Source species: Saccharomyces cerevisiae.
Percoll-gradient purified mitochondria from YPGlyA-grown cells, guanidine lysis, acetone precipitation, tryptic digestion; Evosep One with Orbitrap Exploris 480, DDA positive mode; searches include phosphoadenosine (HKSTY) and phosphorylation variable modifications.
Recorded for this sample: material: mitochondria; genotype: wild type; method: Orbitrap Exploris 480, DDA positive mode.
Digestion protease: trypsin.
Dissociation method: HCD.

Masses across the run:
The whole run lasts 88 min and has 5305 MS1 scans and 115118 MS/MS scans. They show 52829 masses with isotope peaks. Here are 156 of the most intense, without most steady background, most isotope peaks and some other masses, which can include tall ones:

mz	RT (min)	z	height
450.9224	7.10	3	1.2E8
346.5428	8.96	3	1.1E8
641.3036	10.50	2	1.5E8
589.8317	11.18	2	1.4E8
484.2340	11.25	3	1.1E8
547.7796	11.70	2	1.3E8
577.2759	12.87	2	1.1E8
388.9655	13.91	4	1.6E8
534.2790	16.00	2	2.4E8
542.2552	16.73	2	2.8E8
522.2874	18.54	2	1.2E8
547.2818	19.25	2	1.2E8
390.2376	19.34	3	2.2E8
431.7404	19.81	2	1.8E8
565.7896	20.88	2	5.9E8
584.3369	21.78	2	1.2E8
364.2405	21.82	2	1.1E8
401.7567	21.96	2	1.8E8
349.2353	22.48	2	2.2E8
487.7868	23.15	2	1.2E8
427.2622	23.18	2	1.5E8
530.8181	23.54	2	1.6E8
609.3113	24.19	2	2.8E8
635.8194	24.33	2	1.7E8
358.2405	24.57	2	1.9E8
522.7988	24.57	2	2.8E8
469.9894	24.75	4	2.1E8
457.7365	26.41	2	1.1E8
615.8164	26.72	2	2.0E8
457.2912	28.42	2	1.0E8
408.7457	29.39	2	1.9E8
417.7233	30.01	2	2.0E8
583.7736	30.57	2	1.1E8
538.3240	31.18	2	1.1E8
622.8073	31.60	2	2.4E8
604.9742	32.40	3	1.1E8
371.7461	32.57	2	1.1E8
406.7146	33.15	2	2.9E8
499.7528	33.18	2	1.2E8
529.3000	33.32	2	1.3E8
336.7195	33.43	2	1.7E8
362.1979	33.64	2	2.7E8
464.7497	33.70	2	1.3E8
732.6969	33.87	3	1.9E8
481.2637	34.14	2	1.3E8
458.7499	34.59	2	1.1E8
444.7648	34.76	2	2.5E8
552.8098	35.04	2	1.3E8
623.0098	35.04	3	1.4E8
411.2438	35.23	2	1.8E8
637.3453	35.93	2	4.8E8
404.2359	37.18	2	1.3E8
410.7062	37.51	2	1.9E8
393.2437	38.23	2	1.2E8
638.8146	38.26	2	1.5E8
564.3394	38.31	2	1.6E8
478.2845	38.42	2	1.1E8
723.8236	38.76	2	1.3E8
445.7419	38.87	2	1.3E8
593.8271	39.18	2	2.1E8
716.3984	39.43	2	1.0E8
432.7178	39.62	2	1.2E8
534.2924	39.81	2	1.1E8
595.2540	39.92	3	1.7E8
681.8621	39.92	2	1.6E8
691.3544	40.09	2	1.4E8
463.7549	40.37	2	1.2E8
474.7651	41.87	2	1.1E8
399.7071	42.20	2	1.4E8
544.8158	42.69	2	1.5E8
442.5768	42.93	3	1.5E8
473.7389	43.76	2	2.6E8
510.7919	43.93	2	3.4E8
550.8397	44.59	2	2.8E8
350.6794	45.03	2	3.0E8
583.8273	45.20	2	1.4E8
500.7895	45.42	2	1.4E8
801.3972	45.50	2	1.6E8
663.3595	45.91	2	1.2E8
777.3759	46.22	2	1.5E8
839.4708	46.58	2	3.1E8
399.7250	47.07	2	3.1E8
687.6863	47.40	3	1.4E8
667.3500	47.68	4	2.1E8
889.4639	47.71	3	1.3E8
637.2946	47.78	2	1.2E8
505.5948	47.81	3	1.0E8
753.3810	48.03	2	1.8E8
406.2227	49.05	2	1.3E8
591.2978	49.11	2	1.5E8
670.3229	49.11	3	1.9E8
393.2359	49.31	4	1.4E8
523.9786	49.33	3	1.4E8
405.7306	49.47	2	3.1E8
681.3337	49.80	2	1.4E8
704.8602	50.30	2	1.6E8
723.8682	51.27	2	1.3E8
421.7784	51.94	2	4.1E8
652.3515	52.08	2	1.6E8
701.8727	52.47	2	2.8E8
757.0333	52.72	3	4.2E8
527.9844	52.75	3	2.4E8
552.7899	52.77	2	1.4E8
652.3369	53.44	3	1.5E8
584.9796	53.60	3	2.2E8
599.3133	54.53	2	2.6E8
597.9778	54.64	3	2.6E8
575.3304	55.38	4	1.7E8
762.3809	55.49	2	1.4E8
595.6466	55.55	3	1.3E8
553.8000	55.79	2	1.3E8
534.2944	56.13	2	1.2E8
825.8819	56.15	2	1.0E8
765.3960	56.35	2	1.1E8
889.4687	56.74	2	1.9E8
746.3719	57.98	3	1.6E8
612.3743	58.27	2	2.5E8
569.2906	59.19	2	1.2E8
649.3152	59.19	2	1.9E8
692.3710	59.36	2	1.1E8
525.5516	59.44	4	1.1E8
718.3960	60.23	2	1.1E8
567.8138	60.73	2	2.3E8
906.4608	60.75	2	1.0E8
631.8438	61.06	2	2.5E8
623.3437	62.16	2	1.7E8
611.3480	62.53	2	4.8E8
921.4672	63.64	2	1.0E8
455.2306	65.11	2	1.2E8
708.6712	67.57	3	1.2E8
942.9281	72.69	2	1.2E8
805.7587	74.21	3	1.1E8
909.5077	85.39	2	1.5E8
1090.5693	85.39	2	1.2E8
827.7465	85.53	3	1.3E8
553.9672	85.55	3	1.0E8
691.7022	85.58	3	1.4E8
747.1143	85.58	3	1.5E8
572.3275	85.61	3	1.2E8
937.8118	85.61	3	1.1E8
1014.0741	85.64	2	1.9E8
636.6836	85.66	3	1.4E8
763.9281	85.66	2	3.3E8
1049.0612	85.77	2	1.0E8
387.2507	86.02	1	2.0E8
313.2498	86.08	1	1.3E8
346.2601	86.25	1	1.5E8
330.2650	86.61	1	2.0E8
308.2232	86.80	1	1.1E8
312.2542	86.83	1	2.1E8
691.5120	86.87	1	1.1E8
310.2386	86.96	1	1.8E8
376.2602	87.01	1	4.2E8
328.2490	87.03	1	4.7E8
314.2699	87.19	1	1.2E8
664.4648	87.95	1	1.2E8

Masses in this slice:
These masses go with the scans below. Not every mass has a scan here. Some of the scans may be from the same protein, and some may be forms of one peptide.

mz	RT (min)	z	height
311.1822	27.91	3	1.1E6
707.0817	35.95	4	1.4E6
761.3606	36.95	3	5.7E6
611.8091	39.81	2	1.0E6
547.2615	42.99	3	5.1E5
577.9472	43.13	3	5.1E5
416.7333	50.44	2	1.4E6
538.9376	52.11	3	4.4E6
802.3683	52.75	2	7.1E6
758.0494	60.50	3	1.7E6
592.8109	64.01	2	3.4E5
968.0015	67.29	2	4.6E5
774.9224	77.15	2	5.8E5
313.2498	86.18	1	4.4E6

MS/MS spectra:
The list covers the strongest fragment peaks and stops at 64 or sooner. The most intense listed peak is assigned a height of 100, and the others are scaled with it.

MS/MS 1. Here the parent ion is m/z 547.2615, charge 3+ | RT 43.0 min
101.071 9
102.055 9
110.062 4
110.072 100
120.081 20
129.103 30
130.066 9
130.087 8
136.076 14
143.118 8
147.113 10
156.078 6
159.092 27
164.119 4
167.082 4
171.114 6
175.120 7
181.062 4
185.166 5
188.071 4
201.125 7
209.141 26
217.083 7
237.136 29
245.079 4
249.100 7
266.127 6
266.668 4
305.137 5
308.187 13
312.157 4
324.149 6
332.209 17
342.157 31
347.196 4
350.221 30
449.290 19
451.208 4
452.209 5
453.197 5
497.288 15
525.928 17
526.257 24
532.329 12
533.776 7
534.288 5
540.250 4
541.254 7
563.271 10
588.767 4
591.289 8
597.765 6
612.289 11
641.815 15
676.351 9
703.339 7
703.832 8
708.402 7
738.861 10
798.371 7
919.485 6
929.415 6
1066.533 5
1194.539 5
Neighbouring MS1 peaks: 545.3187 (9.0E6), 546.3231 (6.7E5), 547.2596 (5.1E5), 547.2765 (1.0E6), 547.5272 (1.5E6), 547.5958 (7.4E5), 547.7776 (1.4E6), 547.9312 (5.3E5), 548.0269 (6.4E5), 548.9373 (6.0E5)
Matched peaks: 147.113 is y1 +K, 347.196 is y3 +AE, 563.271 is y5 +SE, 676.351 is y6 +L, 919.485 is y8 +DK, 1066.533 is y9 +F, 533.776 is y9(2+), 591.289 is y10(2+) +D, 641.815 is y11(2+) +T, 245.079 is b2 +ED, 129.103 is y1-H2O, 130.087 is y1-NH3, 130.066 is y2-NH3(2+), 102.055 is a1, 217.083 is a2, 541.254 is p-H2O(3+), 120.081 is imm. F
Candidates, best first: {"EDITDFDKLSEAEK": "99%"}

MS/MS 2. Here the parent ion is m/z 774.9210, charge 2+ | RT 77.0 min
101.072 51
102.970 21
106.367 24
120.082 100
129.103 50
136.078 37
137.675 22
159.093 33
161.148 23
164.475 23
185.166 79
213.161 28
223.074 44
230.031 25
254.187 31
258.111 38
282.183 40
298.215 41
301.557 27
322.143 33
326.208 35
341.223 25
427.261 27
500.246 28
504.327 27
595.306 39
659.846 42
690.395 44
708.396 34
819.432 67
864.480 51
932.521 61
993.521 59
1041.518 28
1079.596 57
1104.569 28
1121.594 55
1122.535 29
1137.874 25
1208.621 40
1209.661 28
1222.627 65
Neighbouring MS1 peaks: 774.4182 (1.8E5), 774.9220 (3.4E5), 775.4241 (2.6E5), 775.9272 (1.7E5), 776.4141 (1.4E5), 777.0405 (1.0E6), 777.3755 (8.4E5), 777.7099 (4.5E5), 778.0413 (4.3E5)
Matched peaks: 504.327 is y4, 690.395 is y6 +GE, 819.432 is y7 +E, 932.521 is y8 +I, 1079.596 is y9 +F, 1208.621 is y10 +E, 213.161 is b2 +VL, 341.223 is b3 +Q, 129.103 is y1-H2O, 659.846 is y11-H2O(2+), 185.166 is a2, 101.072 is imm. Q, 120.082 is imm. F
Candidates, best first: {"VLQEFIEGELLMK": "99%"}

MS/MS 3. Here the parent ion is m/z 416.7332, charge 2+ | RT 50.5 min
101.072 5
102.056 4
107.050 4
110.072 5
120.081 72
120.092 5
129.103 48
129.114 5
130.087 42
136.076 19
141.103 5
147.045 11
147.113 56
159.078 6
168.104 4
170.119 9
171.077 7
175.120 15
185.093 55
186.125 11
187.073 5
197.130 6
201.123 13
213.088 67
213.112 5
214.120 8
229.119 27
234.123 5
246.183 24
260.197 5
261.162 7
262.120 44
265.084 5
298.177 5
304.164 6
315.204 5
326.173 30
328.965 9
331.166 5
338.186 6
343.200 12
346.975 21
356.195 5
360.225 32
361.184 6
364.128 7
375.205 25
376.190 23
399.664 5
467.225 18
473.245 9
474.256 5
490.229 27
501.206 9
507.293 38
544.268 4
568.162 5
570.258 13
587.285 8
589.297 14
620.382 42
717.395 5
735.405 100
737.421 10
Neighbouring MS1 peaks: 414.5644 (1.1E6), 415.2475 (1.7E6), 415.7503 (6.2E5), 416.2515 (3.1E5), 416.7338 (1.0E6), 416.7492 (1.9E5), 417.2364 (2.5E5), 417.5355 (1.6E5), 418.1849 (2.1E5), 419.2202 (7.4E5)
Matched peaks: 147.113 is y1 +K, 246.183 is y2 +V, 360.225 is y3 +N, 507.293 is y4 +F, 620.382 is y5 +L, 735.405 is y6 +D, 213.088 is b2 +PD, 326.173 is b3 +L, 473.245 is b4 +F, 587.285 is b5 +N, 129.103 is y1-H2O, 130.087 is y1-NH3, 343.200 is y3-NH3, 717.395 is y6-H2O, 570.258 is b5-NH3, 185.093 is a2, 298.177 is a3, 186.125 is int(NV-CO), 201.123 is int(DL-CO), 214.120 is int(NV), 229.119 is int(DL), 234.123 is int(FN-CO), 261.162 is int(LF), 262.120 is int(FN), 375.205 is int(LFN), 376.190 is int(DLF), 490.229 is int(DLFN), 120.081 is imm. F
Candidates, best first: {"PDLFNVK": "99%"}

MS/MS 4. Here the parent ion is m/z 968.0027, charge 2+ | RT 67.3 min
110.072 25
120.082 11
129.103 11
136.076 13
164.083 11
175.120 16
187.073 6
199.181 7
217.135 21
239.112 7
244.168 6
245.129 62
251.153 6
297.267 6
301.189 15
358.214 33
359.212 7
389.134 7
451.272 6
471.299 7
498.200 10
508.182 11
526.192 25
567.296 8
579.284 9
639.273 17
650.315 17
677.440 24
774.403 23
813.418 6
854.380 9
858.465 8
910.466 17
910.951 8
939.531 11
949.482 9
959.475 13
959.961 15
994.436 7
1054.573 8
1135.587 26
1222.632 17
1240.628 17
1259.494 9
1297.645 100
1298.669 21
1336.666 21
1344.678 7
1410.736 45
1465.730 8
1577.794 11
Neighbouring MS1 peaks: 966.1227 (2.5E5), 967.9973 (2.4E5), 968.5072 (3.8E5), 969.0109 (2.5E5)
Matched peaks: 244.168 is y2 +PK, 301.189 is y3 +G, 579.284 is y5 +YD, 650.315 is y6 +A, 910.466 is y8 +FI, 1135.587 is y10 +PQ, 1222.632 is y11 +S, 1336.666 is y12 +N, 1577.794 is y14 +LQ, 245.129 is b2 +PF, 358.214 is b3 +I, 471.299 is b4 +L, 129.103 is y1-H2O, 910.951 is y16-NH3(2+), 217.135 is a2, 959.475 is p-NH3(2+), 120.082 is imm. F, 136.076 is imm. Y
Candidates, best first: {"PFILQNSPQFIAYDGPK": "99%"}

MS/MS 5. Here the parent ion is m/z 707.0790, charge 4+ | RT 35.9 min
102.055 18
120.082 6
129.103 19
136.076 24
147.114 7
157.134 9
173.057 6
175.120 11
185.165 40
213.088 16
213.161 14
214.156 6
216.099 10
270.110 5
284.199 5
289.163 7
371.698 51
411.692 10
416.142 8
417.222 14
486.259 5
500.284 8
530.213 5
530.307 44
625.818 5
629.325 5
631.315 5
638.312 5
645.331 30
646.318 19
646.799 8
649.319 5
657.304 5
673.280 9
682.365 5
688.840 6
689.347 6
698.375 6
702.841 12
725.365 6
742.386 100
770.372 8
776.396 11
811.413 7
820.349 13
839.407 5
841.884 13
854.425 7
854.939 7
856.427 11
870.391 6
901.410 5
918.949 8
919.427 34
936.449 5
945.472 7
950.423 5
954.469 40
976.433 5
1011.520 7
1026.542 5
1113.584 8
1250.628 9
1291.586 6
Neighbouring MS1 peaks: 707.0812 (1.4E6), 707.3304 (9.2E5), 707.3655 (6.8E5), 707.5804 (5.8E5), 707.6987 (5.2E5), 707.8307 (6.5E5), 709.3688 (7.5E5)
Matched peaks: 175.120 is y1 +R, 289.163 is y2 +N, 417.222 is y3 +Q, 530.307 is y4 +L, 645.331 is y5 +D, 742.386 is y6 +P, 371.698 is y6(2+), 856.427 is y7 +N, 173.057 is b2 +DG, 416.142 is b4 +NE, 673.280 is b6 +KE, 820.349 is b7 +F, 919.427 is b8 +V, 1291.586 is b11 +KED, 702.841 is b12(2+) +I, 841.884 is b14(2+) +YD, 870.391 is b15(2+) +G, 657.304 is b17(3+) +ET, 725.365 is y6-NH3, 839.407 is y7-NH3, 901.410 is b8-H2O, 976.433 is b17-H2O(2+), 213.088 is int(PD), 216.099 is int(TN), 486.259 is int(KEDI), 102.055 is imm. E, 120.082 is imm. F, 136.076 is imm. Y
Candidates, best first: {"DGNEKEFVKEDIYDGETNPDLQNR": "99%"}

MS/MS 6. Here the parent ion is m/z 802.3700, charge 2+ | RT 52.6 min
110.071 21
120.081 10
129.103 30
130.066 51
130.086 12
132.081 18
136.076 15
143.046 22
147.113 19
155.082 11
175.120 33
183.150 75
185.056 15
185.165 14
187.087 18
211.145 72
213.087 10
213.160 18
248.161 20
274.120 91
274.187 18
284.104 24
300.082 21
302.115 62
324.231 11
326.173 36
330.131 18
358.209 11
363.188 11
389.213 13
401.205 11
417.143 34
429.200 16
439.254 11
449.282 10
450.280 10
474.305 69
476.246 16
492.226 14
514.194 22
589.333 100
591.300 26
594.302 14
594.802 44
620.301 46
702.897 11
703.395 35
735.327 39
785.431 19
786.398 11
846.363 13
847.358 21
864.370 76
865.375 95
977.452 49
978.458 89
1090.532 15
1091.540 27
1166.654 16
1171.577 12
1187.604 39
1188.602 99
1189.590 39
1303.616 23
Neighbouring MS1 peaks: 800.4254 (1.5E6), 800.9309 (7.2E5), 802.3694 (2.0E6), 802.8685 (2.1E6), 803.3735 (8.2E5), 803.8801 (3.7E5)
Matched peaks: 147.113 is y1 +K, 389.213 is y3 +NQ, 476.246 is y4 +S, 620.301 is y6 +GS, 735.327 is y7 +D, 864.370 is y8 +E, 977.452 is y9 +I, 1090.532 is y10 +L, 1187.604 is y11 +P, 594.302 is y11(2+), 302.115 is b2 +DW, 417.143 is b3 +D, 514.194 is b4 +P, 129.103 is y1-H2O, 130.086 is y1-NH3, 846.363 is y8-H2O, 284.104 is b2-H2O, 274.120 is a2, 324.231 is int(PLI), 326.173 is int(DPL), 439.254 is int(DPLI)
Candidates, best first: {"DWDPLIEDGSSNQK": "99%"}

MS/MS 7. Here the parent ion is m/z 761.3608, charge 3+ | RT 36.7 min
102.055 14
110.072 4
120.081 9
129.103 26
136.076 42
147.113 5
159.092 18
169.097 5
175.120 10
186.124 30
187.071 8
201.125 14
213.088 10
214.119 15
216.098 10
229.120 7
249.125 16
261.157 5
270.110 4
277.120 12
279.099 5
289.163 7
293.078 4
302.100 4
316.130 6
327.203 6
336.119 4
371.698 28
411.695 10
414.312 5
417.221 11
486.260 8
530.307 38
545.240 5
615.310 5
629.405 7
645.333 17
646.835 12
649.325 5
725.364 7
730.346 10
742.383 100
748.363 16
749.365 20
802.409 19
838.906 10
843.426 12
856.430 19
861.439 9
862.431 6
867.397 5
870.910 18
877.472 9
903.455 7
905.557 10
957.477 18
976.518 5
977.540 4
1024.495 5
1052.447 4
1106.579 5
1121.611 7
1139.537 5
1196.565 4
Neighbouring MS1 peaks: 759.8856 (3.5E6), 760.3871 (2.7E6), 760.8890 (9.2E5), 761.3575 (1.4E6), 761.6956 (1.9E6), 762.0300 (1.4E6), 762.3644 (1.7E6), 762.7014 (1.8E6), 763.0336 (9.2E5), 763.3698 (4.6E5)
Against scan 5, this peptide measures about 543.23 Da lighter. Recurring here: scan 5's y1, y2, y3, y4, y5, y6, y6(2+) and y7. Shifted by that mass: that scan's b7 to 277.120 (b2 here), b11 to 748.363 (b6 here).
Matched peaks: 175.120 is y1 +R, 289.163 is y2 +N, 417.221 is y3 +Q, 530.307 is y4 +L, 645.333 is y5 +D, 742.383 is y6 +P, 371.698 is y6(2+), 856.430 is y7 +N, 957.477 is y8 +T, 277.120 is b2 +EF, 748.363 is b6, 861.439 is b7 +I, 1024.495 is b8 +Y, 1139.537 is b9 +D, 1196.565 is b10 +G, 725.364 is y6-NH3, 615.310 is b5-H2O, 730.346 is b6-H2O, 843.426 is b7-H2O, 102.055 is a1, 249.125 is a2, 187.071 is int(GE), 201.125 is int(DI-CO), 213.088 is int(PD), 216.098 is int(TN), 229.120 is int(DI), 279.099 is int(YD), 302.100 is int(DGE), 336.119 is int(YDG), 486.260 is int(KEDI), 120.081 is imm. F, 136.076 is imm. Y
Candidates, best first: {"EFVKEDIYDGETNPDLQNR": "99%"}

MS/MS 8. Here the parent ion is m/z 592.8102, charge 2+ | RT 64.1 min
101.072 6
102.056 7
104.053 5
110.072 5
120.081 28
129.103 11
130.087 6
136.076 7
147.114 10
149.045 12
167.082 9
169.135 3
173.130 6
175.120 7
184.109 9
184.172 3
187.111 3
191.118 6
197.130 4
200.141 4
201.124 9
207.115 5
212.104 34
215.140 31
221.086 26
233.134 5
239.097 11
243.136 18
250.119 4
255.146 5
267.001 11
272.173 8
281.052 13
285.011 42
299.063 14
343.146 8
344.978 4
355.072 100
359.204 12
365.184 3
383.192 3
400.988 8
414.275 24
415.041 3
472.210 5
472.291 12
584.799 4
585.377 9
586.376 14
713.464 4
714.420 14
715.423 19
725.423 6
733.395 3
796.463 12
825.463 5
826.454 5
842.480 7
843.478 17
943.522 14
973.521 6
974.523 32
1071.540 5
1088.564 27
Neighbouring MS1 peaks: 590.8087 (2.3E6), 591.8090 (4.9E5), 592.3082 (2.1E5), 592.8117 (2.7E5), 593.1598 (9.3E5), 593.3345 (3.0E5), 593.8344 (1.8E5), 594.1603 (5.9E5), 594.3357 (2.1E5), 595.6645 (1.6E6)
Matched peaks: 175.120 is y1 +R, 272.173 is y2 +P, 359.204 is y3 +S, 472.291 is y4 +L, 585.377 is y5 +L, 714.420 is y6 +E, 842.480 is y7 +Q, 973.521 is y8 +M, 212.104 is b2 +PN, 343.146 is b3 +M, 255.146 is y2-NH3, 184.109 is a2, 101.072 is imm. Q, 102.056 is imm. E, 104.053 is imm. M
Candidates, best first: {"PNMQELLSPR": "99%"}

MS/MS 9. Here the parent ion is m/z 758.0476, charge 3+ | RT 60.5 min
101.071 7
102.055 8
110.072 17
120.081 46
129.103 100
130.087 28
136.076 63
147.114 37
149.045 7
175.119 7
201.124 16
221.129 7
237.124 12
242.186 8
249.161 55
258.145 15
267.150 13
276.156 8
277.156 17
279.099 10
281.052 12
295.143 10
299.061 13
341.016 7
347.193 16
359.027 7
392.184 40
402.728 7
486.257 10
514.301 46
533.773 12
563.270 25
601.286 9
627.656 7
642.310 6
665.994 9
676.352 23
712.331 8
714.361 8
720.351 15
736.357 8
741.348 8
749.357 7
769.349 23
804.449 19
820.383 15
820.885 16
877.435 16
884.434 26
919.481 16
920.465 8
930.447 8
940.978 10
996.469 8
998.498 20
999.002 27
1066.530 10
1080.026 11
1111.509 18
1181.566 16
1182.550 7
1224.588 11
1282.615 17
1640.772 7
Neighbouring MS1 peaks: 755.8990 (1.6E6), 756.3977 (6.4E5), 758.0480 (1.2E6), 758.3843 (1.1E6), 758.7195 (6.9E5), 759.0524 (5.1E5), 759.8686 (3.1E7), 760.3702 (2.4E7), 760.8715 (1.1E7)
Against scan 1, the neutral mass is about 632.36 Da heavier. The peaks in common include that scan's y1, y3, y5, y6, y8, y9 and y9(2+). Moved by the same mass: scan 1's b2 to 877.435 (b7 here).
Matched peaks: 147.114 is y1 +K, 276.156 is y2 +E, 347.193 is y3 +A, 563.270 is y5 +SE, 676.352 is y6 +L, 804.449 is y7 +K, 402.728 is y7(2+), 919.481 is y8 +D, 1066.530 is y9 +F, 533.773 is y9(2+), 1181.566 is y10 +D, 1282.615 is y11 +T, 820.383 is y14(2+) +EDI, 884.434 is y15(2+) +K, 940.978 is y16(2+) +L, 627.656 is y16(3+), 998.498 is y17(2+) +D, 665.994 is y17(3+), 1080.026 is y18(2+) +Y, 720.351 is y18(3+), 277.156 is b2 +IY, 392.184 is b3 +D, 877.435 is b7, 999.002 is b17(2+), 129.103 is y1-H2O, 130.087 is y1-NH3, 258.145 is y2-H2O, 249.161 is a2, 201.124 is int(LS), 242.186 is int(LK), 279.099 is int(YD), 486.257 is int(DLKE), 102.055 is imm. E, 120.081 is imm. F, 136.076 is imm. Y, 820.885 is y14(2+)+i
Candidates, best first: {"IYDLKEDITDFDKLSEAEK": "99%"}

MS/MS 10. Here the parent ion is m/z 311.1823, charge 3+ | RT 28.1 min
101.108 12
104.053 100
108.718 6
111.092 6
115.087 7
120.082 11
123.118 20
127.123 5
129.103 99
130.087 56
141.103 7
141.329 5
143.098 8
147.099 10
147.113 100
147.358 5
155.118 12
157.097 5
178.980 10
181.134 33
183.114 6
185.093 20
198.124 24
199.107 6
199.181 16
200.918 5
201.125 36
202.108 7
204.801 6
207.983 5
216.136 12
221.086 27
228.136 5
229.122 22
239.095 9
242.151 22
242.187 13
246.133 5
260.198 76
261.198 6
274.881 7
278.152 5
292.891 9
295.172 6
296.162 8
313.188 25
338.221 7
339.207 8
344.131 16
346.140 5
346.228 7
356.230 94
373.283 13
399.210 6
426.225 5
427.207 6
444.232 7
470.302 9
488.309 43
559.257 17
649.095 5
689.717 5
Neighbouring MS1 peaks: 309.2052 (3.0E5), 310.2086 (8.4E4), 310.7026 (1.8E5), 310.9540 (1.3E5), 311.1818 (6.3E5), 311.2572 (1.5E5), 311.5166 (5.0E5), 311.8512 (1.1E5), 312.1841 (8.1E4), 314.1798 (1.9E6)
Matched peaks: 147.113 is y1 +K, 260.198 is y2 +I, 373.283 is y3 +I, 488.309 is y4 +D, 216.136 is b2 +KS, 313.188 is b3 +P, 157.097 is b3(2+), 444.232 is b4 +M, 559.257 is b5 +D, 129.103 is y1-H2O, 130.087 is y1-NH3, 242.187 is y2-H2O, 470.302 is y4-H2O, 198.124 is b2-H2O, 199.107 is b2-NH3, 296.162 is b3-NH3, 427.207 is b4-NH3, 101.108 is a1, 185.093 is int(SP), 344.131 is int(PMD), 104.053 is imm. M
Candidates, best first: {"KSPMDIIK": "99%"}

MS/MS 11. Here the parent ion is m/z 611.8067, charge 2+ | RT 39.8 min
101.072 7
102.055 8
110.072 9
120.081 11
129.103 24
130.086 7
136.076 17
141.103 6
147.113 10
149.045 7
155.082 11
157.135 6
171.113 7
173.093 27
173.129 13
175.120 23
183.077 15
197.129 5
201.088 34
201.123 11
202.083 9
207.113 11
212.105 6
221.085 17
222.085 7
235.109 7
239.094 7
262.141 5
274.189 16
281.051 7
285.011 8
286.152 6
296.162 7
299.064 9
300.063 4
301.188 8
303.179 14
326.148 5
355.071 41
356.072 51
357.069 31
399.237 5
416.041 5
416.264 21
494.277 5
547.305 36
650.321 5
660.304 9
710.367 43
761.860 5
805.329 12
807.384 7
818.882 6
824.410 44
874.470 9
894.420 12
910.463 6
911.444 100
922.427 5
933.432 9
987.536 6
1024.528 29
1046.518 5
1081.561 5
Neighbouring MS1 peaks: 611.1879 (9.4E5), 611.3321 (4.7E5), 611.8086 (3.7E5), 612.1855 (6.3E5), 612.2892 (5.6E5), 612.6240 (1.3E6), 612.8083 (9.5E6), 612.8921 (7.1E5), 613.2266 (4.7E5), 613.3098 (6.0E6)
Matched peaks: no assignments
Candidates, best first: no peptide assigned

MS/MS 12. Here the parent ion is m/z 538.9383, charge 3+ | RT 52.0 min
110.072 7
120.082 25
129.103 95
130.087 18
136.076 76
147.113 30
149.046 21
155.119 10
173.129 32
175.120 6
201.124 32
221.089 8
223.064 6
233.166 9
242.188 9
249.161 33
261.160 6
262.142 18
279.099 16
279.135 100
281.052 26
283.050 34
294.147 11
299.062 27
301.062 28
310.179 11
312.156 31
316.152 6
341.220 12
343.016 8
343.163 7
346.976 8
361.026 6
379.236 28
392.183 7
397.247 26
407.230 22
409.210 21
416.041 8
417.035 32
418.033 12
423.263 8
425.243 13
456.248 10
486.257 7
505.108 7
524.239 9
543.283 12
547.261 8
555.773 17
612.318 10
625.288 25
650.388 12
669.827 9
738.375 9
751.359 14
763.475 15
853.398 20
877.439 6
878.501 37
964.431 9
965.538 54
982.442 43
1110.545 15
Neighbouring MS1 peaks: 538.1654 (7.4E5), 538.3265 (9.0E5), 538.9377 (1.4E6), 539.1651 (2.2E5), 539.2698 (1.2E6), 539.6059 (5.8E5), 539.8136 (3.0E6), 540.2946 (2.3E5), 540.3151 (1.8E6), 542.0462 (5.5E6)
Compared with scan 9, this peptide measures about 657.33 Da lighter. Shared peaks include that scan's b3, b7 and y1. Moved by the same mass, divided by the ion's charge: that scan's y9 to 409.210 (y3 here), y10 to 524.239 (y4 here), y11 to 625.288 (y5 here), y15(2+) to 555.773 (y9(2+) here), y16(2+) to 612.318 (y10(2+) here).
Matched peaks: 147.113 is y1 +K, 262.142 is y2 +D, 409.210 is y3 +F, 524.239 is y4 +D, 625.288 is y5 +T, 738.375 is y6 +I, 853.398 is y7 +D, 982.442 is y8 +E, 1110.545 is y9 +K, 555.773 is y9(2+), 612.318 is y10(2+) +L, 669.827 is y11(2+) +D, 751.359 is y12(2+) +Y, 392.183 is b3 +IYD, 877.439 is b7, 129.103 is y1-H2O, 130.087 is y1-NH3, 964.431 is y8-H2O, 547.261 is y9-NH3(2+), 249.161 is a2, 486.257 is int(DLKE), 120.082 is imm. F, 136.076 is imm. Y
Candidates, best first: {"IYDLKEDITDFDK": "99%"}
Probably mixed in: LSDLNLLYK (2+, m/z 539.81): 201.124 is b2, 310.179 is y2, 316.152 is b3, 423.263 is y3, 543.283 is b5, 650.388 is y5, 763.475 is y6, 878.501 is y7, 965.538 is y8

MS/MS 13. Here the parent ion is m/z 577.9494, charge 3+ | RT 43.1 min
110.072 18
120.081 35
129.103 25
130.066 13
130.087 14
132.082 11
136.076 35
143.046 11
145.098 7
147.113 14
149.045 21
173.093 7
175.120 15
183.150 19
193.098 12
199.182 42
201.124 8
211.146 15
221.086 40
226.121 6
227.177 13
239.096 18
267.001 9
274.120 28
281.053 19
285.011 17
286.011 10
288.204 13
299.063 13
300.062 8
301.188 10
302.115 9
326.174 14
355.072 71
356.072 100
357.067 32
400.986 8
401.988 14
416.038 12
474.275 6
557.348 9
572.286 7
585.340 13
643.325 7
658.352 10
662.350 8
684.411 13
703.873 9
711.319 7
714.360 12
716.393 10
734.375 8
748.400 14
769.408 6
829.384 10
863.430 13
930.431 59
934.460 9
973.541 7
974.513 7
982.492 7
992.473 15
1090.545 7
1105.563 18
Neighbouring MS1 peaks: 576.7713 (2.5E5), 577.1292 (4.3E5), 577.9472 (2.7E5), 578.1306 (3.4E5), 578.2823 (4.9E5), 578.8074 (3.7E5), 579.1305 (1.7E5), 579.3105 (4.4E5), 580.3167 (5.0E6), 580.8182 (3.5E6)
Relative to scan 6, this peptide measures about 128.10 Da heavier. Shared peaks include scan 6's b2 and y1. Moved by the same mass, divided by the ion's charge: that scan's y6 to 748.400 (y7 here), y7 to 863.430 (y8 here), y8 to 992.473 (y9 here), y9 to 1105.563 (y10 here), y11(2+) to 658.352 (y12(2+) here).
Matched peaks: 147.113 is y1 +K, 748.400 is y7, 863.430 is y8 +D, 992.473 is y9 +E, 1105.563 is y10 +I, 658.352 is y12(2+) +PL, 302.115 is b2 +DW, 129.103 is y1-H2O, 130.087 is y1-NH3, 274.120 is a2
Candidates, best first: {"DWDPLIEDGSSNQKK": "90%"}

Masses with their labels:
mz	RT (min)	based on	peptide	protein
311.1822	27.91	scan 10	KSPMDIIK	AIM9
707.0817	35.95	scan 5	DGNEKEFVKEDIYDGETNPDLQNR	AIM9
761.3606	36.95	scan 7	EFVKEDIYDGETNPDLQNR	AIM9
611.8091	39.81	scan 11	not assigned	-
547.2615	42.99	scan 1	EDITDFDKLSEAEK	AIM9
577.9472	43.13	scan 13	DWDPLIEDGSSNQKK	AIM9
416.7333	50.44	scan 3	PDLFNVK	AIM9
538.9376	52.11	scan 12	IYDLKEDITDFDK	AIM9
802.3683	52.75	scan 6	DWDPLIEDGSSNQK	AIM9
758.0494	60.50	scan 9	IYDLKEDITDFDKLSEAEK	AIM9
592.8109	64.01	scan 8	PNMQELLSPR	AIM9
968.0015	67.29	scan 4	PFILQNSPQFIAYDGPK	AIM9
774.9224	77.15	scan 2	VLQEFIEGELLMK	AIM9
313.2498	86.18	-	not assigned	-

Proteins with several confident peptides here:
- Scans 1, 2, 3, 4, 5, 6, 7, 8, 9, 10, 12 and 13: 12 peptides of Altered inheritance of mitochondria protein 9, mitochondrial (AIM9, P40053). These scans cover residues 221-248, 282-305, 339-346, 392-398, 403-412 and 444-479 of its 627 residues.